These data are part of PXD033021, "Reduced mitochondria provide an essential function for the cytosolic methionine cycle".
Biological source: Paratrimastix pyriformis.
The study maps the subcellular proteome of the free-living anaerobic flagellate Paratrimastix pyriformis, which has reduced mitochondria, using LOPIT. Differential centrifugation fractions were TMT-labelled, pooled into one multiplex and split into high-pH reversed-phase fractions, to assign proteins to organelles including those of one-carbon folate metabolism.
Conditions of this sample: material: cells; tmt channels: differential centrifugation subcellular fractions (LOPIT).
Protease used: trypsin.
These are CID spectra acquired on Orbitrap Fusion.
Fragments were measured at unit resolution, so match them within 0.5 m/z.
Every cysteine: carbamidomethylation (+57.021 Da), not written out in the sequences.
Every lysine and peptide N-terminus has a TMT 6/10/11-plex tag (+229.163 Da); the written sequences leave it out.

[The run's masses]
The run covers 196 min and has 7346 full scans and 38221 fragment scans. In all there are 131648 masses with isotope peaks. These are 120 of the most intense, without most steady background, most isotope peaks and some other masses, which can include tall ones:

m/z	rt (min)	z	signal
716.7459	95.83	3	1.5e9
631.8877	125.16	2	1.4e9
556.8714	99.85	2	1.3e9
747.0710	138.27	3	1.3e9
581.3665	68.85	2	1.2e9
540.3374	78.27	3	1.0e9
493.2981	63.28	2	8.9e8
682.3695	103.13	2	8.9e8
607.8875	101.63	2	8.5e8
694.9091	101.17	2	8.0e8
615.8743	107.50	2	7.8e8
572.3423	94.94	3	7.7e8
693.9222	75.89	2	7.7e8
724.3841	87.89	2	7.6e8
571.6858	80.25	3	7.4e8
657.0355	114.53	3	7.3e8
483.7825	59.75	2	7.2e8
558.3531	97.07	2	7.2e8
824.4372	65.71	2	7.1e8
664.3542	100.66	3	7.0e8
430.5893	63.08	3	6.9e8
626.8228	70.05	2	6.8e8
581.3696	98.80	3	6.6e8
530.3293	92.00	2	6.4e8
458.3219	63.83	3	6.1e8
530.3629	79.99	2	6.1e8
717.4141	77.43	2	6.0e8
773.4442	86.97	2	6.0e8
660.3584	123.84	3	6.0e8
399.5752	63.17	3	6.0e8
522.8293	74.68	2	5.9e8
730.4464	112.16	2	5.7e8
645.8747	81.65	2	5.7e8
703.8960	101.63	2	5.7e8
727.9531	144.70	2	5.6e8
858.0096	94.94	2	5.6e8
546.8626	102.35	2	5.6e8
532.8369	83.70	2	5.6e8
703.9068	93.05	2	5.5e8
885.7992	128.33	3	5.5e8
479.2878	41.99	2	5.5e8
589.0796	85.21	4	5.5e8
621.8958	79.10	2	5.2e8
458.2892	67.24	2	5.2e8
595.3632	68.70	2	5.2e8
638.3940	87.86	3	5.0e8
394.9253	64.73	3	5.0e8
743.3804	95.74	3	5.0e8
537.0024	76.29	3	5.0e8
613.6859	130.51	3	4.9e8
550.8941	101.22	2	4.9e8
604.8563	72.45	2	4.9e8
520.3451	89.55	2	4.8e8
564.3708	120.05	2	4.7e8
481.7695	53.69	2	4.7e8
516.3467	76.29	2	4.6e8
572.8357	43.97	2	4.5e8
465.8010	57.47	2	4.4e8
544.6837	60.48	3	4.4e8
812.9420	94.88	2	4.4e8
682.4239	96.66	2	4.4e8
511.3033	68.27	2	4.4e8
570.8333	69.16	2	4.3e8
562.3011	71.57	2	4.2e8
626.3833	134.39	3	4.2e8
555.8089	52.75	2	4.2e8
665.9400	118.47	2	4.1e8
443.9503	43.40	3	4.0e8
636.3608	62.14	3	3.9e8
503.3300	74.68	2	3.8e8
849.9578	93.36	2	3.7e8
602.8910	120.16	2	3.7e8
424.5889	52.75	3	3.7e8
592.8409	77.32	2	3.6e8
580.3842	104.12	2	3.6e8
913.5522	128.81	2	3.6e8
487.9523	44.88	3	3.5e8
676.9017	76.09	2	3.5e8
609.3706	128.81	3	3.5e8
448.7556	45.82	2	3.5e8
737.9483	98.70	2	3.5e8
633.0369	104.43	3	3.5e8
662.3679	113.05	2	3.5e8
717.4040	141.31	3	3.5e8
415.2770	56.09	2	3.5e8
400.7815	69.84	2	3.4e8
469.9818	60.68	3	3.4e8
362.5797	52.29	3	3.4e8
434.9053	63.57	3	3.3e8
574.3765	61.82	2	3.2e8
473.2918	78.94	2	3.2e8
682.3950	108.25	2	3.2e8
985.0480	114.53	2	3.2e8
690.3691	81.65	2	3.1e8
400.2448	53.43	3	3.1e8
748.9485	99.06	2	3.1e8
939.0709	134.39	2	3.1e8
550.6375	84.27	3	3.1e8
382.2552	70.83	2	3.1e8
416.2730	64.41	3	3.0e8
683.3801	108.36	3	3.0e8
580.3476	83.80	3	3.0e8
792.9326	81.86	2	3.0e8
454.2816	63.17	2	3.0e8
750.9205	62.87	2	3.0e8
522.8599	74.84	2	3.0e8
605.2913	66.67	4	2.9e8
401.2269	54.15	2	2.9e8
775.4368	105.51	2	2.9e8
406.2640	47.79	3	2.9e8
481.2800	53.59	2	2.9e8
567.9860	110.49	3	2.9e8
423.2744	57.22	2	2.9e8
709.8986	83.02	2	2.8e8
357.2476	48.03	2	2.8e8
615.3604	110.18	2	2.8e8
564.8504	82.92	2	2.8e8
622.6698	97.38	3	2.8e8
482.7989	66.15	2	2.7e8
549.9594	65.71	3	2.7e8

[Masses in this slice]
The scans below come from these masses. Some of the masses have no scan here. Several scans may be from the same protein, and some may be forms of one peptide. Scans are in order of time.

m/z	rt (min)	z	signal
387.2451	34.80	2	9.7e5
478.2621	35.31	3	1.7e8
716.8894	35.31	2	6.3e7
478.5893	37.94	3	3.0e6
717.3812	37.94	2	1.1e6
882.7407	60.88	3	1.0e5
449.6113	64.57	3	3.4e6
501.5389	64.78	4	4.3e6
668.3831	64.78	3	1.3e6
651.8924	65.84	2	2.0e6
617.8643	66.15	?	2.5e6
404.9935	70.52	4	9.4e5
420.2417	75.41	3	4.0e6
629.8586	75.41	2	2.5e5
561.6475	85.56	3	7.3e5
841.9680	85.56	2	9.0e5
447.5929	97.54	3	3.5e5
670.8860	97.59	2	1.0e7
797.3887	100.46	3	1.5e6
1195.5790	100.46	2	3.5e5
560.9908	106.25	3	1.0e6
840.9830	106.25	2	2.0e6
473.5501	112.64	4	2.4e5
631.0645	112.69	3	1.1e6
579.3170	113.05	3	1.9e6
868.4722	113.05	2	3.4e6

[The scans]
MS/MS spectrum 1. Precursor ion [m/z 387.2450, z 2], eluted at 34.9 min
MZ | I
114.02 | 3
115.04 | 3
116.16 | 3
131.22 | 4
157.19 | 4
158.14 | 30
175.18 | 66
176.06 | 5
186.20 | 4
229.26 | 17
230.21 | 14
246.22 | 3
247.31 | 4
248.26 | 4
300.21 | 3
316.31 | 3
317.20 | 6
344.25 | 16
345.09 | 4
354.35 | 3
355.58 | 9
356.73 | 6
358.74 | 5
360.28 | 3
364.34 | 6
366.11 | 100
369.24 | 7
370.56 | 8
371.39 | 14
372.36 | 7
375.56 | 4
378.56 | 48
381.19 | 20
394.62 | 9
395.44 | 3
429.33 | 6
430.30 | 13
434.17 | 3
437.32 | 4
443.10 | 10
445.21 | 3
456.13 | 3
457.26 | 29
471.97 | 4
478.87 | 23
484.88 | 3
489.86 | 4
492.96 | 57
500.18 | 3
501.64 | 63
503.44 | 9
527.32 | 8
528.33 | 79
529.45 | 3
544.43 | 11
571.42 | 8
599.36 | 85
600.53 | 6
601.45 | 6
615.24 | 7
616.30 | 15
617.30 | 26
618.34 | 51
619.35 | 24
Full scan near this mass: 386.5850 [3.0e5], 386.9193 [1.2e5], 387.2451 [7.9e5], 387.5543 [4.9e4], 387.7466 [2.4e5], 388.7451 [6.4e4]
Candidate peptides: unidentified

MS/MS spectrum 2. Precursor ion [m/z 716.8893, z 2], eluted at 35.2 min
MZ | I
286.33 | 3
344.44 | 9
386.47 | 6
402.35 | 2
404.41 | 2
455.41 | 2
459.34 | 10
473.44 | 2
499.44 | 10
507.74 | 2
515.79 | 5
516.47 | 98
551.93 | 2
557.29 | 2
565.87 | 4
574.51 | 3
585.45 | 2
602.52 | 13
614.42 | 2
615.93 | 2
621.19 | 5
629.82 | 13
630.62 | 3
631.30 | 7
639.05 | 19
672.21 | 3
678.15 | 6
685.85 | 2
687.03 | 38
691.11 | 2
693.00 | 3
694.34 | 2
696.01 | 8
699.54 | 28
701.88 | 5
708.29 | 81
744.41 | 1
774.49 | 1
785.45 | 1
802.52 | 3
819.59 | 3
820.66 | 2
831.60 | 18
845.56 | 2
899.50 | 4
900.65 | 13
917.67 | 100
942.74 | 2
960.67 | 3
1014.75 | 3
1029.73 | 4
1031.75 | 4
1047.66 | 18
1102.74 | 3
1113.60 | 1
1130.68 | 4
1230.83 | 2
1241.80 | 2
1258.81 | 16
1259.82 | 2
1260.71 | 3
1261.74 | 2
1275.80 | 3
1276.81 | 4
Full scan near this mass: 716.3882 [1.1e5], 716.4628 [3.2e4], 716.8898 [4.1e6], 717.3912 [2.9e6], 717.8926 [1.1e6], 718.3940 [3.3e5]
Candidate peptides:
- RSESLDNVQR (prob. 99%)
Source protein: 60S ribosomal protein L13 (PAPYR_9281, A0ABQ8UEC2)
Explained peaks: 286.33 = y(2)-NH3; 386.47 = b(1); 455.41 = b(2)-H2O; 459.34 = b(6)++; 473.44 = b(2); 499.44 = y(4)-NH3; 516.47 = y(4); 574.51 = a(3); 585.45 = b(3)-NH3; 602.52 = b(3); 708.29 = precursor-H2O++; 802.52 = b(5); 831.60 = y(7); 900.65 = b(6)-NH3; 917.67 = b(6); 942.74 = y(8)-H2O; 960.67 = y(8); 1014.75 = b(7)-NH3; 1029.73 = y(9)-H2O; 1031.75 = b(7); 1047.66 = y(9); 1102.74 = a(8); 1130.68 = b(8); 1230.83 = a(9); 1241.80 = b(9)-NH3; 1258.81 = b(9); 1259.82 = b(9) isotope

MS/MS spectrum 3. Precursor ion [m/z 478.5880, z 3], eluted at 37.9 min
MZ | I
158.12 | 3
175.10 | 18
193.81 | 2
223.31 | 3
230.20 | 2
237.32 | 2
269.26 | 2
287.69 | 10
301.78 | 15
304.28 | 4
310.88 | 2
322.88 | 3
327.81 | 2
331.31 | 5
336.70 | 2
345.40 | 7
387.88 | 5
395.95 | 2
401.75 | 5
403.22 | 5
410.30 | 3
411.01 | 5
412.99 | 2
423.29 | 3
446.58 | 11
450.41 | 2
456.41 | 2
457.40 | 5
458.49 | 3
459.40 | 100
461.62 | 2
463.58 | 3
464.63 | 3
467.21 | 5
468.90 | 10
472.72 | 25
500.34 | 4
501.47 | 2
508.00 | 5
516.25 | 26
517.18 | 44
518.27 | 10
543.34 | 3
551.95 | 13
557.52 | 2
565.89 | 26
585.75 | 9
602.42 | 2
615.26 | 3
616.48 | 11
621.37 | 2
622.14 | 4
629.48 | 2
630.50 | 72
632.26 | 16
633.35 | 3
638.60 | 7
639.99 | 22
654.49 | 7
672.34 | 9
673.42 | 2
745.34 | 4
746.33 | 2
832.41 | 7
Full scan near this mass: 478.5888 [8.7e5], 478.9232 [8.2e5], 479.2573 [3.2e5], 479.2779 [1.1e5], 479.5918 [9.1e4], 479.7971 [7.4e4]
Candidate peptides:
- RSESLDNVQ(deam)R (prob. 99%)
Source protein: 60S ribosomal protein L13 (PAPYR_9281, A0ABQ8UEC2)
Explained peaks: 175.10 = y(1); 301.78 = b(3)++; 304.28 = y(2); 401.75 = b(5)++; 403.22 = y(3); 459.40 = b(6)++; 517.18 = y(4); 518.27 = y(4) isotope; 565.89 = b(8)++; 630.50 = b(9)++; 632.26 = y(5); 633.35 = y(5) isotope; 672.34 = b(4)-NH3; 673.42 = b(4)-NH3 isotope; 745.34 = y(6); 746.33 = y(6) isotope; 832.41 = y(7)

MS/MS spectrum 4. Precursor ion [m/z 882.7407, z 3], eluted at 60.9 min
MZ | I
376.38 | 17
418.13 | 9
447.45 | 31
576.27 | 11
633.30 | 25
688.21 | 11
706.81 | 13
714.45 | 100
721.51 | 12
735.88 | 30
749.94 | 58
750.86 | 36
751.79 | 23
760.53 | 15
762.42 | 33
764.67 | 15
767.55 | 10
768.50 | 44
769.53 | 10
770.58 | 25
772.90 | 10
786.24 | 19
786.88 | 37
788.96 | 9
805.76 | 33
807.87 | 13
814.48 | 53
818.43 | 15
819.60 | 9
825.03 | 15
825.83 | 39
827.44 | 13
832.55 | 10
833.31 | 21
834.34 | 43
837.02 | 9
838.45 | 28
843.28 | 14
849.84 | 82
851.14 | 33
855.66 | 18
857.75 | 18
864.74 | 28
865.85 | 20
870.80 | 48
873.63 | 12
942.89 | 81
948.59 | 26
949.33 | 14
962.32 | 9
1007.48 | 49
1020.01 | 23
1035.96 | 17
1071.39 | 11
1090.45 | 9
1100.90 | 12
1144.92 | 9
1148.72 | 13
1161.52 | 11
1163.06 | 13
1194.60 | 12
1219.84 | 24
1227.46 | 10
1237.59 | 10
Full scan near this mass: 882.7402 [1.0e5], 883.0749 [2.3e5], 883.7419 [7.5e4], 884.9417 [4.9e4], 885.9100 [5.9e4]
Candidate peptides:
- EGESEAEEAHEAEAADEGEAK (prob. 99%)
Source protein: U3 small nucleolar RNA-associated protein 7 (PAPYR_2319, A0ABQ8USG7)
Explained peaks: 376.38 = y(1); 447.45 = y(2); 576.27 = y(3); 633.30 = y(4); 714.45 = b(11)++; 749.94 = b(12)++; 762.42 = y(5); 814.48 = b(13)++; 832.55 = b(6); 849.84 = b(14)++; 942.89 = b(16)++; 948.59 = y(7); 1007.48 = b(17)++; 1035.96 = b(18)++; 1090.45 = b(8); 1100.90 = b(19)++; 1144.92 = y(20)++; 1148.72 = y(9); 1161.52 = b(9); 1219.84 = y(10)

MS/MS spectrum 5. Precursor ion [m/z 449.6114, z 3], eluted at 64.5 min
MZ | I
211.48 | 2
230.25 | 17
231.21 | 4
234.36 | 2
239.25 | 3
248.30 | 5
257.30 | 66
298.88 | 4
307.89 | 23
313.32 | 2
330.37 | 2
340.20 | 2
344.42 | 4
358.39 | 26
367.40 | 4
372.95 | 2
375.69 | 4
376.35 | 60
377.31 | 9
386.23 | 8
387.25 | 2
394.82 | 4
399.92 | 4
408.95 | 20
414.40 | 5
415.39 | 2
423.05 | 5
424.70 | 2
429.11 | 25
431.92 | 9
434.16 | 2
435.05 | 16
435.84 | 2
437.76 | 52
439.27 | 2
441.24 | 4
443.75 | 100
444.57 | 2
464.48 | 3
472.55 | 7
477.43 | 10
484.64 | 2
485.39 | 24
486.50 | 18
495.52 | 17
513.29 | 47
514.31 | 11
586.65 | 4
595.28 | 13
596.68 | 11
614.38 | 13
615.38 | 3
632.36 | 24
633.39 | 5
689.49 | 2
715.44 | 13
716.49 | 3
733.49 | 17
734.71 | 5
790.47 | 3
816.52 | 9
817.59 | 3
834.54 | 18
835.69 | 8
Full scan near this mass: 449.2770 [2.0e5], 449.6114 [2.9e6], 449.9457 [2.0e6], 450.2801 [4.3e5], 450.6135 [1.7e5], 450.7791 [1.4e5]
Candidate peptides:
- GVVFTTHK (prob. 99%)
Source protein: Phospholipid/glycerol acyltransferase domain-containing protein (PAPYR_51, A0ABQ8UUR6)
Explained peaks: 257.30 = y(2)++; 307.89 = y(3)++ or b(4)-H2O++; 358.39 = y(4)++ or b(5)-H2O++; 367.40 = b(5)++; 376.35 = y(1); 377.31 = y(1) isotope; 386.23 = b(2); 387.25 = b(2) isotope; 408.95 = b(6)-H2O++; 431.92 = y(5)++; 443.75 = precursor-H2O+++; 477.43 = b(7)-H2O++; 485.39 = b(3); 513.29 = y(2); 514.31 = y(2) isotope; 614.38 = y(3); 615.38 = y(3) isotope; 632.36 = b(4); 633.39 = b(4) isotope; 715.44 = y(4); 716.49 = y(4) isotope; 733.49 = b(5); 816.52 = b(6)-H2O; 817.59 = b(6)-H2O isotope; 834.54 = b(6); 835.69 = b(6) isotope

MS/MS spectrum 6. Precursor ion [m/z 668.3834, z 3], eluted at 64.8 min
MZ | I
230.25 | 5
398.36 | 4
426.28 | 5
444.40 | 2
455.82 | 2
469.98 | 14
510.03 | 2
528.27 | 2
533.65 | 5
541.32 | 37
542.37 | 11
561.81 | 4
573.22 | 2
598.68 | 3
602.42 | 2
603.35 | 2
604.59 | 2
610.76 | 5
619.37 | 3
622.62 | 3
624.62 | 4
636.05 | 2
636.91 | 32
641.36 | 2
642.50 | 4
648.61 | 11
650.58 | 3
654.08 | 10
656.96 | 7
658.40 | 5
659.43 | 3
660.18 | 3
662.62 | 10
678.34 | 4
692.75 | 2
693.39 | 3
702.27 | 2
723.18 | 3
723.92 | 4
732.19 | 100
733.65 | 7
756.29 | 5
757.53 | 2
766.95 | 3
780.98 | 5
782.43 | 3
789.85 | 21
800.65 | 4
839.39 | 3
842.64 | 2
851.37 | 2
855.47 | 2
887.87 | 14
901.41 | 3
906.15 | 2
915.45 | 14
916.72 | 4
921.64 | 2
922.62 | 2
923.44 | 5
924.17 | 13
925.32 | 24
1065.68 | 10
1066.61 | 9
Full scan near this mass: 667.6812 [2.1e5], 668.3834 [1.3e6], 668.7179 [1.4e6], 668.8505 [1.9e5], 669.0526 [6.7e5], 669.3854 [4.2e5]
Candidate peptides:
- PVDGALRPLVHSQTQR (prob. 99%)
Source protein: 60S ribosomal protein L13 (PAPYR_9281, A0ABQ8UEC2)
Explained peaks: 398.36 = a(2); 426.28 = b(2); 469.98 = b(7)++; 541.32 = b(3); 542.37 = b(3) isotope; 619.37 = y(5); 624.62 = b(10)++; 662.62 = precursor-H2O+++; 732.19 = y(13)++; 756.29 = y(6); 782.43 = b(6); 789.85 = y(14)++; 800.65 = b(13)++; 855.47 = y(7); 915.45 = b(15)++; 1065.68 = y(9); 1066.61 = y(9) isotope

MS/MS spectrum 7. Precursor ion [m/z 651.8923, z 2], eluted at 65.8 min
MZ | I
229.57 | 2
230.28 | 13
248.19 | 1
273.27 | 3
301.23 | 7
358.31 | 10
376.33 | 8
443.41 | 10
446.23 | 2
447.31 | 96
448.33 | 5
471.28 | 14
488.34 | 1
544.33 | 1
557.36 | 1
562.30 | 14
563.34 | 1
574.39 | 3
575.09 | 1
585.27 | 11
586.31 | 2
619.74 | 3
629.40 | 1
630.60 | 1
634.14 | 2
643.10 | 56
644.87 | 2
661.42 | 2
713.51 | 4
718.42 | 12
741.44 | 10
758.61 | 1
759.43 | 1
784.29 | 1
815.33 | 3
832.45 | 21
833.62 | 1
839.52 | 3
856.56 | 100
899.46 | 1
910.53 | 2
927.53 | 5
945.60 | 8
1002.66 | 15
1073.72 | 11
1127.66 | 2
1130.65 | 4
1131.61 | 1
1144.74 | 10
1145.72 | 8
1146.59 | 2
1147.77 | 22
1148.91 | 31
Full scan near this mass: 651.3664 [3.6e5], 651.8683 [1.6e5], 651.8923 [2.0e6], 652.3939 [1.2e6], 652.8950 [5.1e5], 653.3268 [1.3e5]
Candidate peptides:
- AGINGVDAK (prob. 99%)
Source protein: 60S ribosomal protein L13 (PAPYR_9281, A0ABQ8UEC2)
Explained peaks: 273.27 = a(1); 301.23 = b(1); 358.31 = b(2) or y(1)-H2O; 376.33 = y(1); 443.41 = a(3); 447.31 = y(2); 448.33 = y(2) isotope; 471.28 = b(3); 562.30 = y(3); 563.34 = y(3) isotope; 585.27 = b(4); 586.31 = b(4) isotope; 643.10 = precursor-H2O++; 713.51 = a(6); 718.42 = y(5); 741.44 = b(6); 815.33 = y(6)-NH3; 832.45 = y(6); 833.62 = y(6) isotope; 839.52 = b(7)-NH3; 856.56 = b(7); 945.60 = y(7); 1002.66 = y(8)

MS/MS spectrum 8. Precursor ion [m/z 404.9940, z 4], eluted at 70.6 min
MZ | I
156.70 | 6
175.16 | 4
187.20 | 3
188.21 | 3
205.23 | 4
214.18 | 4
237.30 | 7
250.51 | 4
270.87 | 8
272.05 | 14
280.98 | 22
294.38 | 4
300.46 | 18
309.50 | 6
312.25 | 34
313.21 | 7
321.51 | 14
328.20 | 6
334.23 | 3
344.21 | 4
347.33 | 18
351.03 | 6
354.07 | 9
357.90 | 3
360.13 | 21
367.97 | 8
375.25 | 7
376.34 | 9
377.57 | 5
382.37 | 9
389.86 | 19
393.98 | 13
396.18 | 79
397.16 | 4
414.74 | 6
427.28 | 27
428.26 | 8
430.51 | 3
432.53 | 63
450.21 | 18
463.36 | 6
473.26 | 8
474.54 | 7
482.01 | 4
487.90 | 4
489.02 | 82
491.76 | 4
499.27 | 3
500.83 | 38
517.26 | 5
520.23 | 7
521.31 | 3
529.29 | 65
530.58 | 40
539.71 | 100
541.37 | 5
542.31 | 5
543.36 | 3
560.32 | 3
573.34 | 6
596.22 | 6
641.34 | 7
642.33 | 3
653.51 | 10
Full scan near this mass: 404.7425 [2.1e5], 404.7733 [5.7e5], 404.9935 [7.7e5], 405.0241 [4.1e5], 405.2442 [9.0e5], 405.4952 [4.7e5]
Candidate peptides:
- KFQ(deam)ITIDHR (prob. 95%)
Source protein: 60S ribosomal protein L13 (PAPYR_9281, A0ABQ8UEC2)
Explained peaks: 175.16 = y(1); 270.87 = y(4)++; 312.25 = y(2); 321.51 = y(5)++; 427.28 = y(3); 428.26 = y(3) isotope; 432.53 = b(3)++; 489.02 = b(4)++; 530.58 = b(5)-H2O++; 539.71 = b(5)++; 641.34 = y(5); 642.33 = y(5) isotope; 653.51 = b(7)++

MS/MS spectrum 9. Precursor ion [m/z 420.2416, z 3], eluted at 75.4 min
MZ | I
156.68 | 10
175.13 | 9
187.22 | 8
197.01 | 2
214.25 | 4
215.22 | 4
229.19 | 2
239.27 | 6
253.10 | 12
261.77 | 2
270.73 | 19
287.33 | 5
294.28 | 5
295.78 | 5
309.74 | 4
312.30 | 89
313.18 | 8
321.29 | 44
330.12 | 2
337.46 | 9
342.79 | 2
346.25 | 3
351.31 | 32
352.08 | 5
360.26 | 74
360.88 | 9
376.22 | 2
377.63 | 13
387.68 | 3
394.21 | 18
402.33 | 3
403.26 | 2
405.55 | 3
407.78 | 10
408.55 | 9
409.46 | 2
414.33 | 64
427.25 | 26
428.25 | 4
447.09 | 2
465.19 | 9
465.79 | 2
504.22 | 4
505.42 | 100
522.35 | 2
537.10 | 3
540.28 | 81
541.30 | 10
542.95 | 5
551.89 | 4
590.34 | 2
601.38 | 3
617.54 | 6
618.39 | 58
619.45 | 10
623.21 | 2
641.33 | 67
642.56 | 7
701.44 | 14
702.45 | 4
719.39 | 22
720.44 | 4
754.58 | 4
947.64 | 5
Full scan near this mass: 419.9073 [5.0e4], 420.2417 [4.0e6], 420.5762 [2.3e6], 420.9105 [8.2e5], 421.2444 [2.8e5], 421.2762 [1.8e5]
Relative to scan 8, this peptide measures about 358.24 Da lighter. The peaks in common include that scan's y(1), y(2), y(3), y(4)++, y(5) and y(5)++. Shifted by that mass, divided by the ion's charge: scan 8's b(5)++ to 360.26 (b(4)++ here).
Candidate peptides:
- FQITIDHR (prob. 99%)
Source protein: 60S ribosomal protein L13 (PAPYR_9281, A0ABQ8UEC2)
Explained peaks: 156.68 = y(2)++; 175.13 = y(1); 270.73 = y(4)++; 312.30 = y(2); 321.29 = y(5)++; 351.31 = b(4)-H2O++; 360.26 = b(4)++; 377.63 = y(6)++; 407.78 = b(5)-H2O++; 414.33 = precursor-H2O+++; 427.25 = y(3); 428.25 = y(3) isotope; 465.19 = b(6)-H2O++; 505.42 = b(2); 540.28 = y(4); 541.30 = y(4) isotope; 542.95 = b(7)++; 590.34 = a(3); 601.38 = b(3)-NH3; 618.39 = b(3); 619.45 = b(3) isotope; 641.33 = y(5); 701.44 = b(4)-H2O; 719.39 = b(4); 720.44 = b(4) isotope; 754.58 = y(6); 947.64 = b(6)

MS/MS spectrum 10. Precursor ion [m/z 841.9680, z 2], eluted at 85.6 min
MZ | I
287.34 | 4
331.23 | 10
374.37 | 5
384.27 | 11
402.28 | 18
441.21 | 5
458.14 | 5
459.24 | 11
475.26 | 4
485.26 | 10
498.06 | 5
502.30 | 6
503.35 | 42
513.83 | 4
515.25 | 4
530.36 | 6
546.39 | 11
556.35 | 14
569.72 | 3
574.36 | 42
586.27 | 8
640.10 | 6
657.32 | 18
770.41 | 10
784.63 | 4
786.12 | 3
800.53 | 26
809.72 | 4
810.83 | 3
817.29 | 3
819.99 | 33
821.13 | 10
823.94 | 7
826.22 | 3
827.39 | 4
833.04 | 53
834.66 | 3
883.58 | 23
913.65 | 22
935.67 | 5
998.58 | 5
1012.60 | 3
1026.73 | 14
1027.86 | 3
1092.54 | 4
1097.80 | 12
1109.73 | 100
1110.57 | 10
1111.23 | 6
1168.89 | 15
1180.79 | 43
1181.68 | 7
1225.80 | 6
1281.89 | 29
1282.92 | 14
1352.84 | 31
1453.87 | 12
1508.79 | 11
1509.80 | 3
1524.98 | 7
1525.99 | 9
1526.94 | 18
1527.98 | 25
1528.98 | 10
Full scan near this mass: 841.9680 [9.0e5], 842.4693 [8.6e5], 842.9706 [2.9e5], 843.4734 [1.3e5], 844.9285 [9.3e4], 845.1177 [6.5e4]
Candidate peptides:
- TATAPELIAAGGPER (prob. 99%)
Source protein: E3 ubiquitin-protein ligase (PAPYR_5721, A0ABQ8UMF3)
Explained peaks: 287.34 = y(2)-NH3; 331.23 = b(1); 374.37 = a(2); 384.27 = b(2)-H2O or y(3)-NH3; 402.28 = b(2); 441.21 = y(4)-NH3; 475.26 = a(3); 485.26 = b(3)-H2O; 503.35 = b(3); 515.25 = y(5); 546.39 = a(4) or y(11)-H2O++; 556.35 = b(4)-H2O; 574.36 = b(4); 586.27 = y(6); 657.32 = y(7); 770.41 = y(8); 800.53 = b(6); 833.04 = precursor-H2O++; 883.58 = y(9); 913.65 = b(7); 1012.60 = y(10); 1026.73 = b(8); 1027.86 = b(8) isotope; 1092.54 = y(11)-NH3; 1097.80 = b(9); 1109.73 = y(11); 1110.57 = y(11) isotope; 1168.89 = b(10); 1180.79 = y(12); 1181.68 = y(12) isotope; 1225.80 = b(11); 1281.89 = y(13); 1352.84 = y(14); 1508.79 = b(14); 1509.80 = b(14) isotope

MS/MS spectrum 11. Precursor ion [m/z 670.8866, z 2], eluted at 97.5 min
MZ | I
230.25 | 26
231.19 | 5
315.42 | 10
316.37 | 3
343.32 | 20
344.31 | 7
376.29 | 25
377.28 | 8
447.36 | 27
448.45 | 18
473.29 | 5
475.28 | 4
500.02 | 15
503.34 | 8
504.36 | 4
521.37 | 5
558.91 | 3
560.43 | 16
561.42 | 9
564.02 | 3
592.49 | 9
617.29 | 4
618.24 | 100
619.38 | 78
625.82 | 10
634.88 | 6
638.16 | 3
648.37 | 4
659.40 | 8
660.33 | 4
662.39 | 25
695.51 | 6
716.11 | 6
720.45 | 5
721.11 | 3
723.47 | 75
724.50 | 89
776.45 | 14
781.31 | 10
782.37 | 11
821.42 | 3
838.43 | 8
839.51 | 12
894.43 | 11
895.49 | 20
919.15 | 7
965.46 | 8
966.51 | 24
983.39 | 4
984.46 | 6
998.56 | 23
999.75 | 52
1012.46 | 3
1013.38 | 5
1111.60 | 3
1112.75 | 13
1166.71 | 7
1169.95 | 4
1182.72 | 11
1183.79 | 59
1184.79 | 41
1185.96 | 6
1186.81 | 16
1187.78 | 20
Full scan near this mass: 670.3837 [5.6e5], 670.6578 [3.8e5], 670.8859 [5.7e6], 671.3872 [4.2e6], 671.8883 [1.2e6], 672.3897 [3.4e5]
Candidate peptides:
- ICDYLAK (prob. 99%)
Source protein: Phospholipid/glycerol acyltransferase domain-containing protein (PAPYR_51, A0ABQ8UUR6)
Explained peaks: 315.42 = a(1); 343.32 = b(1); 376.29 = y(1); 377.28 = y(1) isotope; 447.36 = y(2); 475.28 = a(2); 500.02 = y(6)++; 503.34 = b(2); 560.43 = y(3); 618.24 = b(3); 723.47 = y(4); 781.31 = b(4); 821.42 = y(5)-NH3; 838.43 = y(5); 894.43 = b(5); 965.46 = b(6); 998.56 = y(6)

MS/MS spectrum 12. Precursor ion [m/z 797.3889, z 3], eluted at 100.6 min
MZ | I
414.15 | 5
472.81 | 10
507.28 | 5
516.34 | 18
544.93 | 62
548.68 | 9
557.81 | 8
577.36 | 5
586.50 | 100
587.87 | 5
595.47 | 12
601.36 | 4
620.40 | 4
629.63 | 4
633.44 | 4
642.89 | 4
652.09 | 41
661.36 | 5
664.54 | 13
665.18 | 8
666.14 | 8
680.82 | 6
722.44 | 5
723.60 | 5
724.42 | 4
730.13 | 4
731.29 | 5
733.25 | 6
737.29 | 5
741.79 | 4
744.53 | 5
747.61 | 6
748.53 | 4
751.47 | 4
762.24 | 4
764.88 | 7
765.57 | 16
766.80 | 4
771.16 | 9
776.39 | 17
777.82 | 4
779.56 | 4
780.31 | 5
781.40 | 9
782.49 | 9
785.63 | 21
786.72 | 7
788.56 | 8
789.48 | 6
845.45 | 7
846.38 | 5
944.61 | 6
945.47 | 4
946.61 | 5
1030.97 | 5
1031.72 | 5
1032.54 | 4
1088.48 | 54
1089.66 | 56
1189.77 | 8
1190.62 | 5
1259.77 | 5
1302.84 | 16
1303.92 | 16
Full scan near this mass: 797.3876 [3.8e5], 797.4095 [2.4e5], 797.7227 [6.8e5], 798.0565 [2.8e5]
Candidate peptides:
- QTGTLDVSTGLPSQDYCYR (prob. 98%)
Source protein: Uncharacterized protein (PAPYR_8306, A0ABQ8UAZ4)
Explained peaks: 472.81 = b(7)++; 516.34 = b(3); 544.93 = y(8)++; 586.50 = b(10)-H2O++; 595.47 = b(10)++; 601.36 = y(9)++; 652.09 = b(11)++; 661.36 = y(4); 776.39 = y(5); 845.45 = b(6); 944.61 = b(7); 945.47 = b(7) isotope; 1031.72 = b(8); 1088.48 = y(8); 1189.77 = b(10); 1190.62 = b(10) isotope; 1302.84 = b(11); 1303.92 = b(11) isotope

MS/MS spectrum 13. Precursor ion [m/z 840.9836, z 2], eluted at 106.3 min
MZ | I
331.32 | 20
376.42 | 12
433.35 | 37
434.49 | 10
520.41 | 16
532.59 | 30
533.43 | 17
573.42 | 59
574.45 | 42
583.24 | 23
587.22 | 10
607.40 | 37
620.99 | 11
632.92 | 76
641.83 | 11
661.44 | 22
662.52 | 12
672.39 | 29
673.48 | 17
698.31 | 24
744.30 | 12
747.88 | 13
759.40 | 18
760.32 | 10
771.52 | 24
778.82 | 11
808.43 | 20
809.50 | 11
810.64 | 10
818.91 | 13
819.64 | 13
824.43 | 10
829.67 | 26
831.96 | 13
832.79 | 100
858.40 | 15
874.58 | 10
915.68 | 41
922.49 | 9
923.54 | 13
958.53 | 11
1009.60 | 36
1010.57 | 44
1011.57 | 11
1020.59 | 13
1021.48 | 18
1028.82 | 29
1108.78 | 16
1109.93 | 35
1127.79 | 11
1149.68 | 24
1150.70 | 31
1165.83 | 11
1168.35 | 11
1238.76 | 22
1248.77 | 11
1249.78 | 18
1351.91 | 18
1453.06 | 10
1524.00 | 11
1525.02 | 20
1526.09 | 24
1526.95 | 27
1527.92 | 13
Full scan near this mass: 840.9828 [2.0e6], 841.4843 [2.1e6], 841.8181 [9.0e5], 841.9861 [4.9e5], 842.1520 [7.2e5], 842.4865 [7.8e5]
Candidate peptides:
- TLEVSNFEVGK (prob. 99%)
Source protein: Fructose-1-phosphate kinase (PAPYR_2882, A0ABQ8UNA9)
Explained peaks: 331.32 = b(1); 376.42 = y(1); 433.35 = y(2); 434.49 = y(2) isotope; 573.42 = b(3); 661.44 = y(4); 662.52 = y(4) isotope; 672.39 = b(4); 673.48 = b(4) isotope; 759.40 = b(5); 760.32 = b(5) isotope; 808.43 = y(5); 809.50 = y(5) isotope; 831.96 = precursor-H2O++; 922.49 = y(6); 1009.60 = y(7); 1020.59 = b(7); 1108.78 = y(8); 1149.68 = b(8); 1248.77 = b(9)

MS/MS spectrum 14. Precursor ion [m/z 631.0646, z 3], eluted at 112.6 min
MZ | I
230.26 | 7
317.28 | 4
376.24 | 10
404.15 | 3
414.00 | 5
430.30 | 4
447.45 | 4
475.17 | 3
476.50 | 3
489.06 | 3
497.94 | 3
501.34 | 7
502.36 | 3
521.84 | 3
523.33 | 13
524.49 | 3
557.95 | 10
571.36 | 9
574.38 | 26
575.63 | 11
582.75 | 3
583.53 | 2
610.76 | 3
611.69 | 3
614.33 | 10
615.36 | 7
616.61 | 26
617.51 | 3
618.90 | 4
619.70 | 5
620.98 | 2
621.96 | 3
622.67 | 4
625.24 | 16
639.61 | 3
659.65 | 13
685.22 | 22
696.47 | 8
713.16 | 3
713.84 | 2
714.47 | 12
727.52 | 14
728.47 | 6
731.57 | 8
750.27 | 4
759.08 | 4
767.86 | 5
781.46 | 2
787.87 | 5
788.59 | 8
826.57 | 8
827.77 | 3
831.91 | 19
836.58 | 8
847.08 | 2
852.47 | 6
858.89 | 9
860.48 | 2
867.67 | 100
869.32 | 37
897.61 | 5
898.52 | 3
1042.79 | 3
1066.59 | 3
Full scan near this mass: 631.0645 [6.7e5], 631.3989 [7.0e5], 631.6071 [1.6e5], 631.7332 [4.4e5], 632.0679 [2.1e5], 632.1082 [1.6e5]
Candidate peptides:
- SLALLVATYRPTK (prob. 99%)
Source protein: Uncharacterized protein (PAPYR_8306, A0ABQ8UAZ4)
Explained peaks: 317.28 = b(1); 376.24 = y(1); 430.30 = b(2); 497.94 = y(6)++; 501.34 = b(3); 502.36 = b(3) isotope; 574.38 = y(3); 614.33 = b(4); 625.24 = precursor-H2O+++; 659.65 = b(10)++; 727.52 = b(5); 728.47 = b(5) isotope; 731.57 = y(11)++; 826.57 = b(6); 897.61 = b(7); 898.52 = b(7) isotope

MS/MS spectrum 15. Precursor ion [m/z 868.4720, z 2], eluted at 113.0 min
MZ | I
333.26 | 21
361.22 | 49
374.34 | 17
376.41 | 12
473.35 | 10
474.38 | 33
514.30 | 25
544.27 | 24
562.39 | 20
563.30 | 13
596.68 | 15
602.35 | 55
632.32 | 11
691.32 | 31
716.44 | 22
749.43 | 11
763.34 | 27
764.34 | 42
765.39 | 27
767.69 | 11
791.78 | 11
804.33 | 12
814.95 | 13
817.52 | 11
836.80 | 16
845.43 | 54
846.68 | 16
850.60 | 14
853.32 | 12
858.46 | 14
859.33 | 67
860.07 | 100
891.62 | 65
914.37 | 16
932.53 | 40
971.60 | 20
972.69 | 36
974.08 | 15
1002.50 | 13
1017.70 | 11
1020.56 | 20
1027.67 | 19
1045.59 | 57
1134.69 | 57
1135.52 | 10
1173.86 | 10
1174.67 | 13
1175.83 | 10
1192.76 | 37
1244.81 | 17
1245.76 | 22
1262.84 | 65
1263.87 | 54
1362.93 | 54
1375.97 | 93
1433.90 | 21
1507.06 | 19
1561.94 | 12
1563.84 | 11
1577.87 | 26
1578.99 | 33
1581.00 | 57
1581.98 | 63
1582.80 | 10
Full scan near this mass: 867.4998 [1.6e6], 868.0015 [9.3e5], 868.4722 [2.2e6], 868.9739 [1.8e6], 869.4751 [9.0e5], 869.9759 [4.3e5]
Candidate peptides:
- MLQNESIFAVAQR (prob. 99%)
Source protein: U3 small nucleolar RNA-associated protein 7 (PAPYR_2319, A0ABQ8USG7)
Explained peaks: 333.26 = a(1); 361.22 = b(1); 374.34 = y(3); 473.35 = y(4); 474.38 = b(2); 544.27 = y(5); 602.35 = b(3); 691.32 = y(6); 716.44 = b(4); 804.33 = y(7); 817.52 = a(5); 845.43 = b(5); 859.33 = precursor-H2O++; 891.62 = y(8); 932.53 = b(6); 1020.56 = y(9); 1027.67 = b(7)-H2O; 1045.59 = b(7); 1134.69 = y(10); 1135.52 = y(10) isotope; 1174.67 = b(8)-H2O; 1175.83 = b(8)-H2O isotope; 1192.76 = b(8); 1244.81 = y(11)-H2O; 1245.76 = b(9)-H2O or y(11)-NH3; 1262.84 = y(11); 1263.87 = y(11) isotope; 1362.93 = b(10); 1375.97 = y(12); 1433.90 = b(11); 1561.94 = b(12)

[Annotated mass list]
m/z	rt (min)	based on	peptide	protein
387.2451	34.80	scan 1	not assigned	-
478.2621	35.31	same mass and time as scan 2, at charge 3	RSESLDNVQR	60S ribosomal protein L13 (A0ABQ8UEC2)
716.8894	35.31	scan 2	RSESLDNVQR	60S ribosomal protein L13 (A0ABQ8UEC2)
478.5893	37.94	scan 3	RSESLDNVQ(deam)R	60S ribosomal protein L13 (A0ABQ8UEC2)
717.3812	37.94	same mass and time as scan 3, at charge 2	RSESLDNVQ(deam)R	60S ribosomal protein L13 (A0ABQ8UEC2)
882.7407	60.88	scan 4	EGESEAEEAHEAEAADEGEAK	U3 small nucleolar RNA-associated protein 7 (A0ABQ8USG7)
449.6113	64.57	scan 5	GVVFTTHK	Phospholipid/glycerol acyltransferase domain-containing protein (A0ABQ8UUR6)
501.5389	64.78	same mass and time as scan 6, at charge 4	PVDGALRPLVHSQTQR	60S ribosomal protein L13 (A0ABQ8UEC2)
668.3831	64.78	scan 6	PVDGALRPLVHSQTQR	60S ribosomal protein L13 (A0ABQ8UEC2)
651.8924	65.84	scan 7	AGINGVDAK	60S ribosomal protein L13 (A0ABQ8UEC2)
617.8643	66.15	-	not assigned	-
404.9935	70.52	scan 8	KFQ(deam)ITIDHR	60S ribosomal protein L13 (A0ABQ8UEC2)
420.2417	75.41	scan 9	FQITIDHR	60S ribosomal protein L13 (A0ABQ8UEC2)
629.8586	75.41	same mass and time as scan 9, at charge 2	FQITIDHR	60S ribosomal protein L13 (A0ABQ8UEC2)
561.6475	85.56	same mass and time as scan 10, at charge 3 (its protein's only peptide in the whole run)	TATAPELIAAGGPER	E3 ubiquitin-protein ligase (A0ABQ8UMF3) (rests on one peptide)
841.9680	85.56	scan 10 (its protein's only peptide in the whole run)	TATAPELIAAGGPER	E3 ubiquitin-protein ligase (A0ABQ8UMF3) (rests on one peptide)
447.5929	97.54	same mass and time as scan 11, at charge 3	ICDYLAK	Phospholipid/glycerol acyltransferase domain-containing protein (A0ABQ8UUR6)
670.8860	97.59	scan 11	ICDYLAK	Phospholipid/glycerol acyltransferase domain-containing protein (A0ABQ8UUR6)
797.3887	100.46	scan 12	QTGTLDVSTGLPSQDYCYR	Uncharacterized protein (A0ABQ8UAZ4)
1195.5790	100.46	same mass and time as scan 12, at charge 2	QTGTLDVSTGLPSQDYCYR	Uncharacterized protein (A0ABQ8UAZ4)
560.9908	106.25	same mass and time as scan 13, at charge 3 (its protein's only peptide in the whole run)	TLEVSNFEVGK	Fructose-1-phosphate kinase (A0ABQ8UNA9) (rests on one peptide)
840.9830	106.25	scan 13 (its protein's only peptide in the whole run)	TLEVSNFEVGK	Fructose-1-phosphate kinase (A0ABQ8UNA9) (rests on one peptide)
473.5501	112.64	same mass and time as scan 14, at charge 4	SLALLVATYRPTK	Uncharacterized protein (A0ABQ8UAZ4)
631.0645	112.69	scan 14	SLALLVATYRPTK	Uncharacterized protein (A0ABQ8UAZ4)
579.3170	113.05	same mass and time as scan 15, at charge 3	MLQNESIFAVAQR	U3 small nucleolar RNA-associated protein 7 (A0ABQ8USG7)
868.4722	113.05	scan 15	MLQNESIFAVAQR	U3 small nucleolar RNA-associated protein 7 (A0ABQ8USG7)

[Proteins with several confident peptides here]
- Scans 2, 3, 6, 7, 8 and 9: 5 peptides of 60S ribosomal protein L13 (PAPYR_9281, A0ABQ8UEC2). These scans cover residues 49-64, 83-100 and 102-111 of its 150 residues.
- Scans 4 and 15: 2 peptides of U3 small nucleolar RNA-associated protein 7 (PAPYR_2319, A0ABQ8USG7). These scans cover residues 161-173 and 528-548 of its 662 residues.
- Scans 5 and 11: 2 peptides of Phospholipid/glycerol acyltransferase domain-containing protein (PAPYR_51, A0ABQ8UUR6). These scans cover residues 79-86 and 158-164 of its 322 residues.
- Scans 12 and 14: 2 peptides of Uncharacterized protein (PAPYR_8306, A0ABQ8UAZ4). These scans cover residues 30-48 and 74-86 of its 642 residues.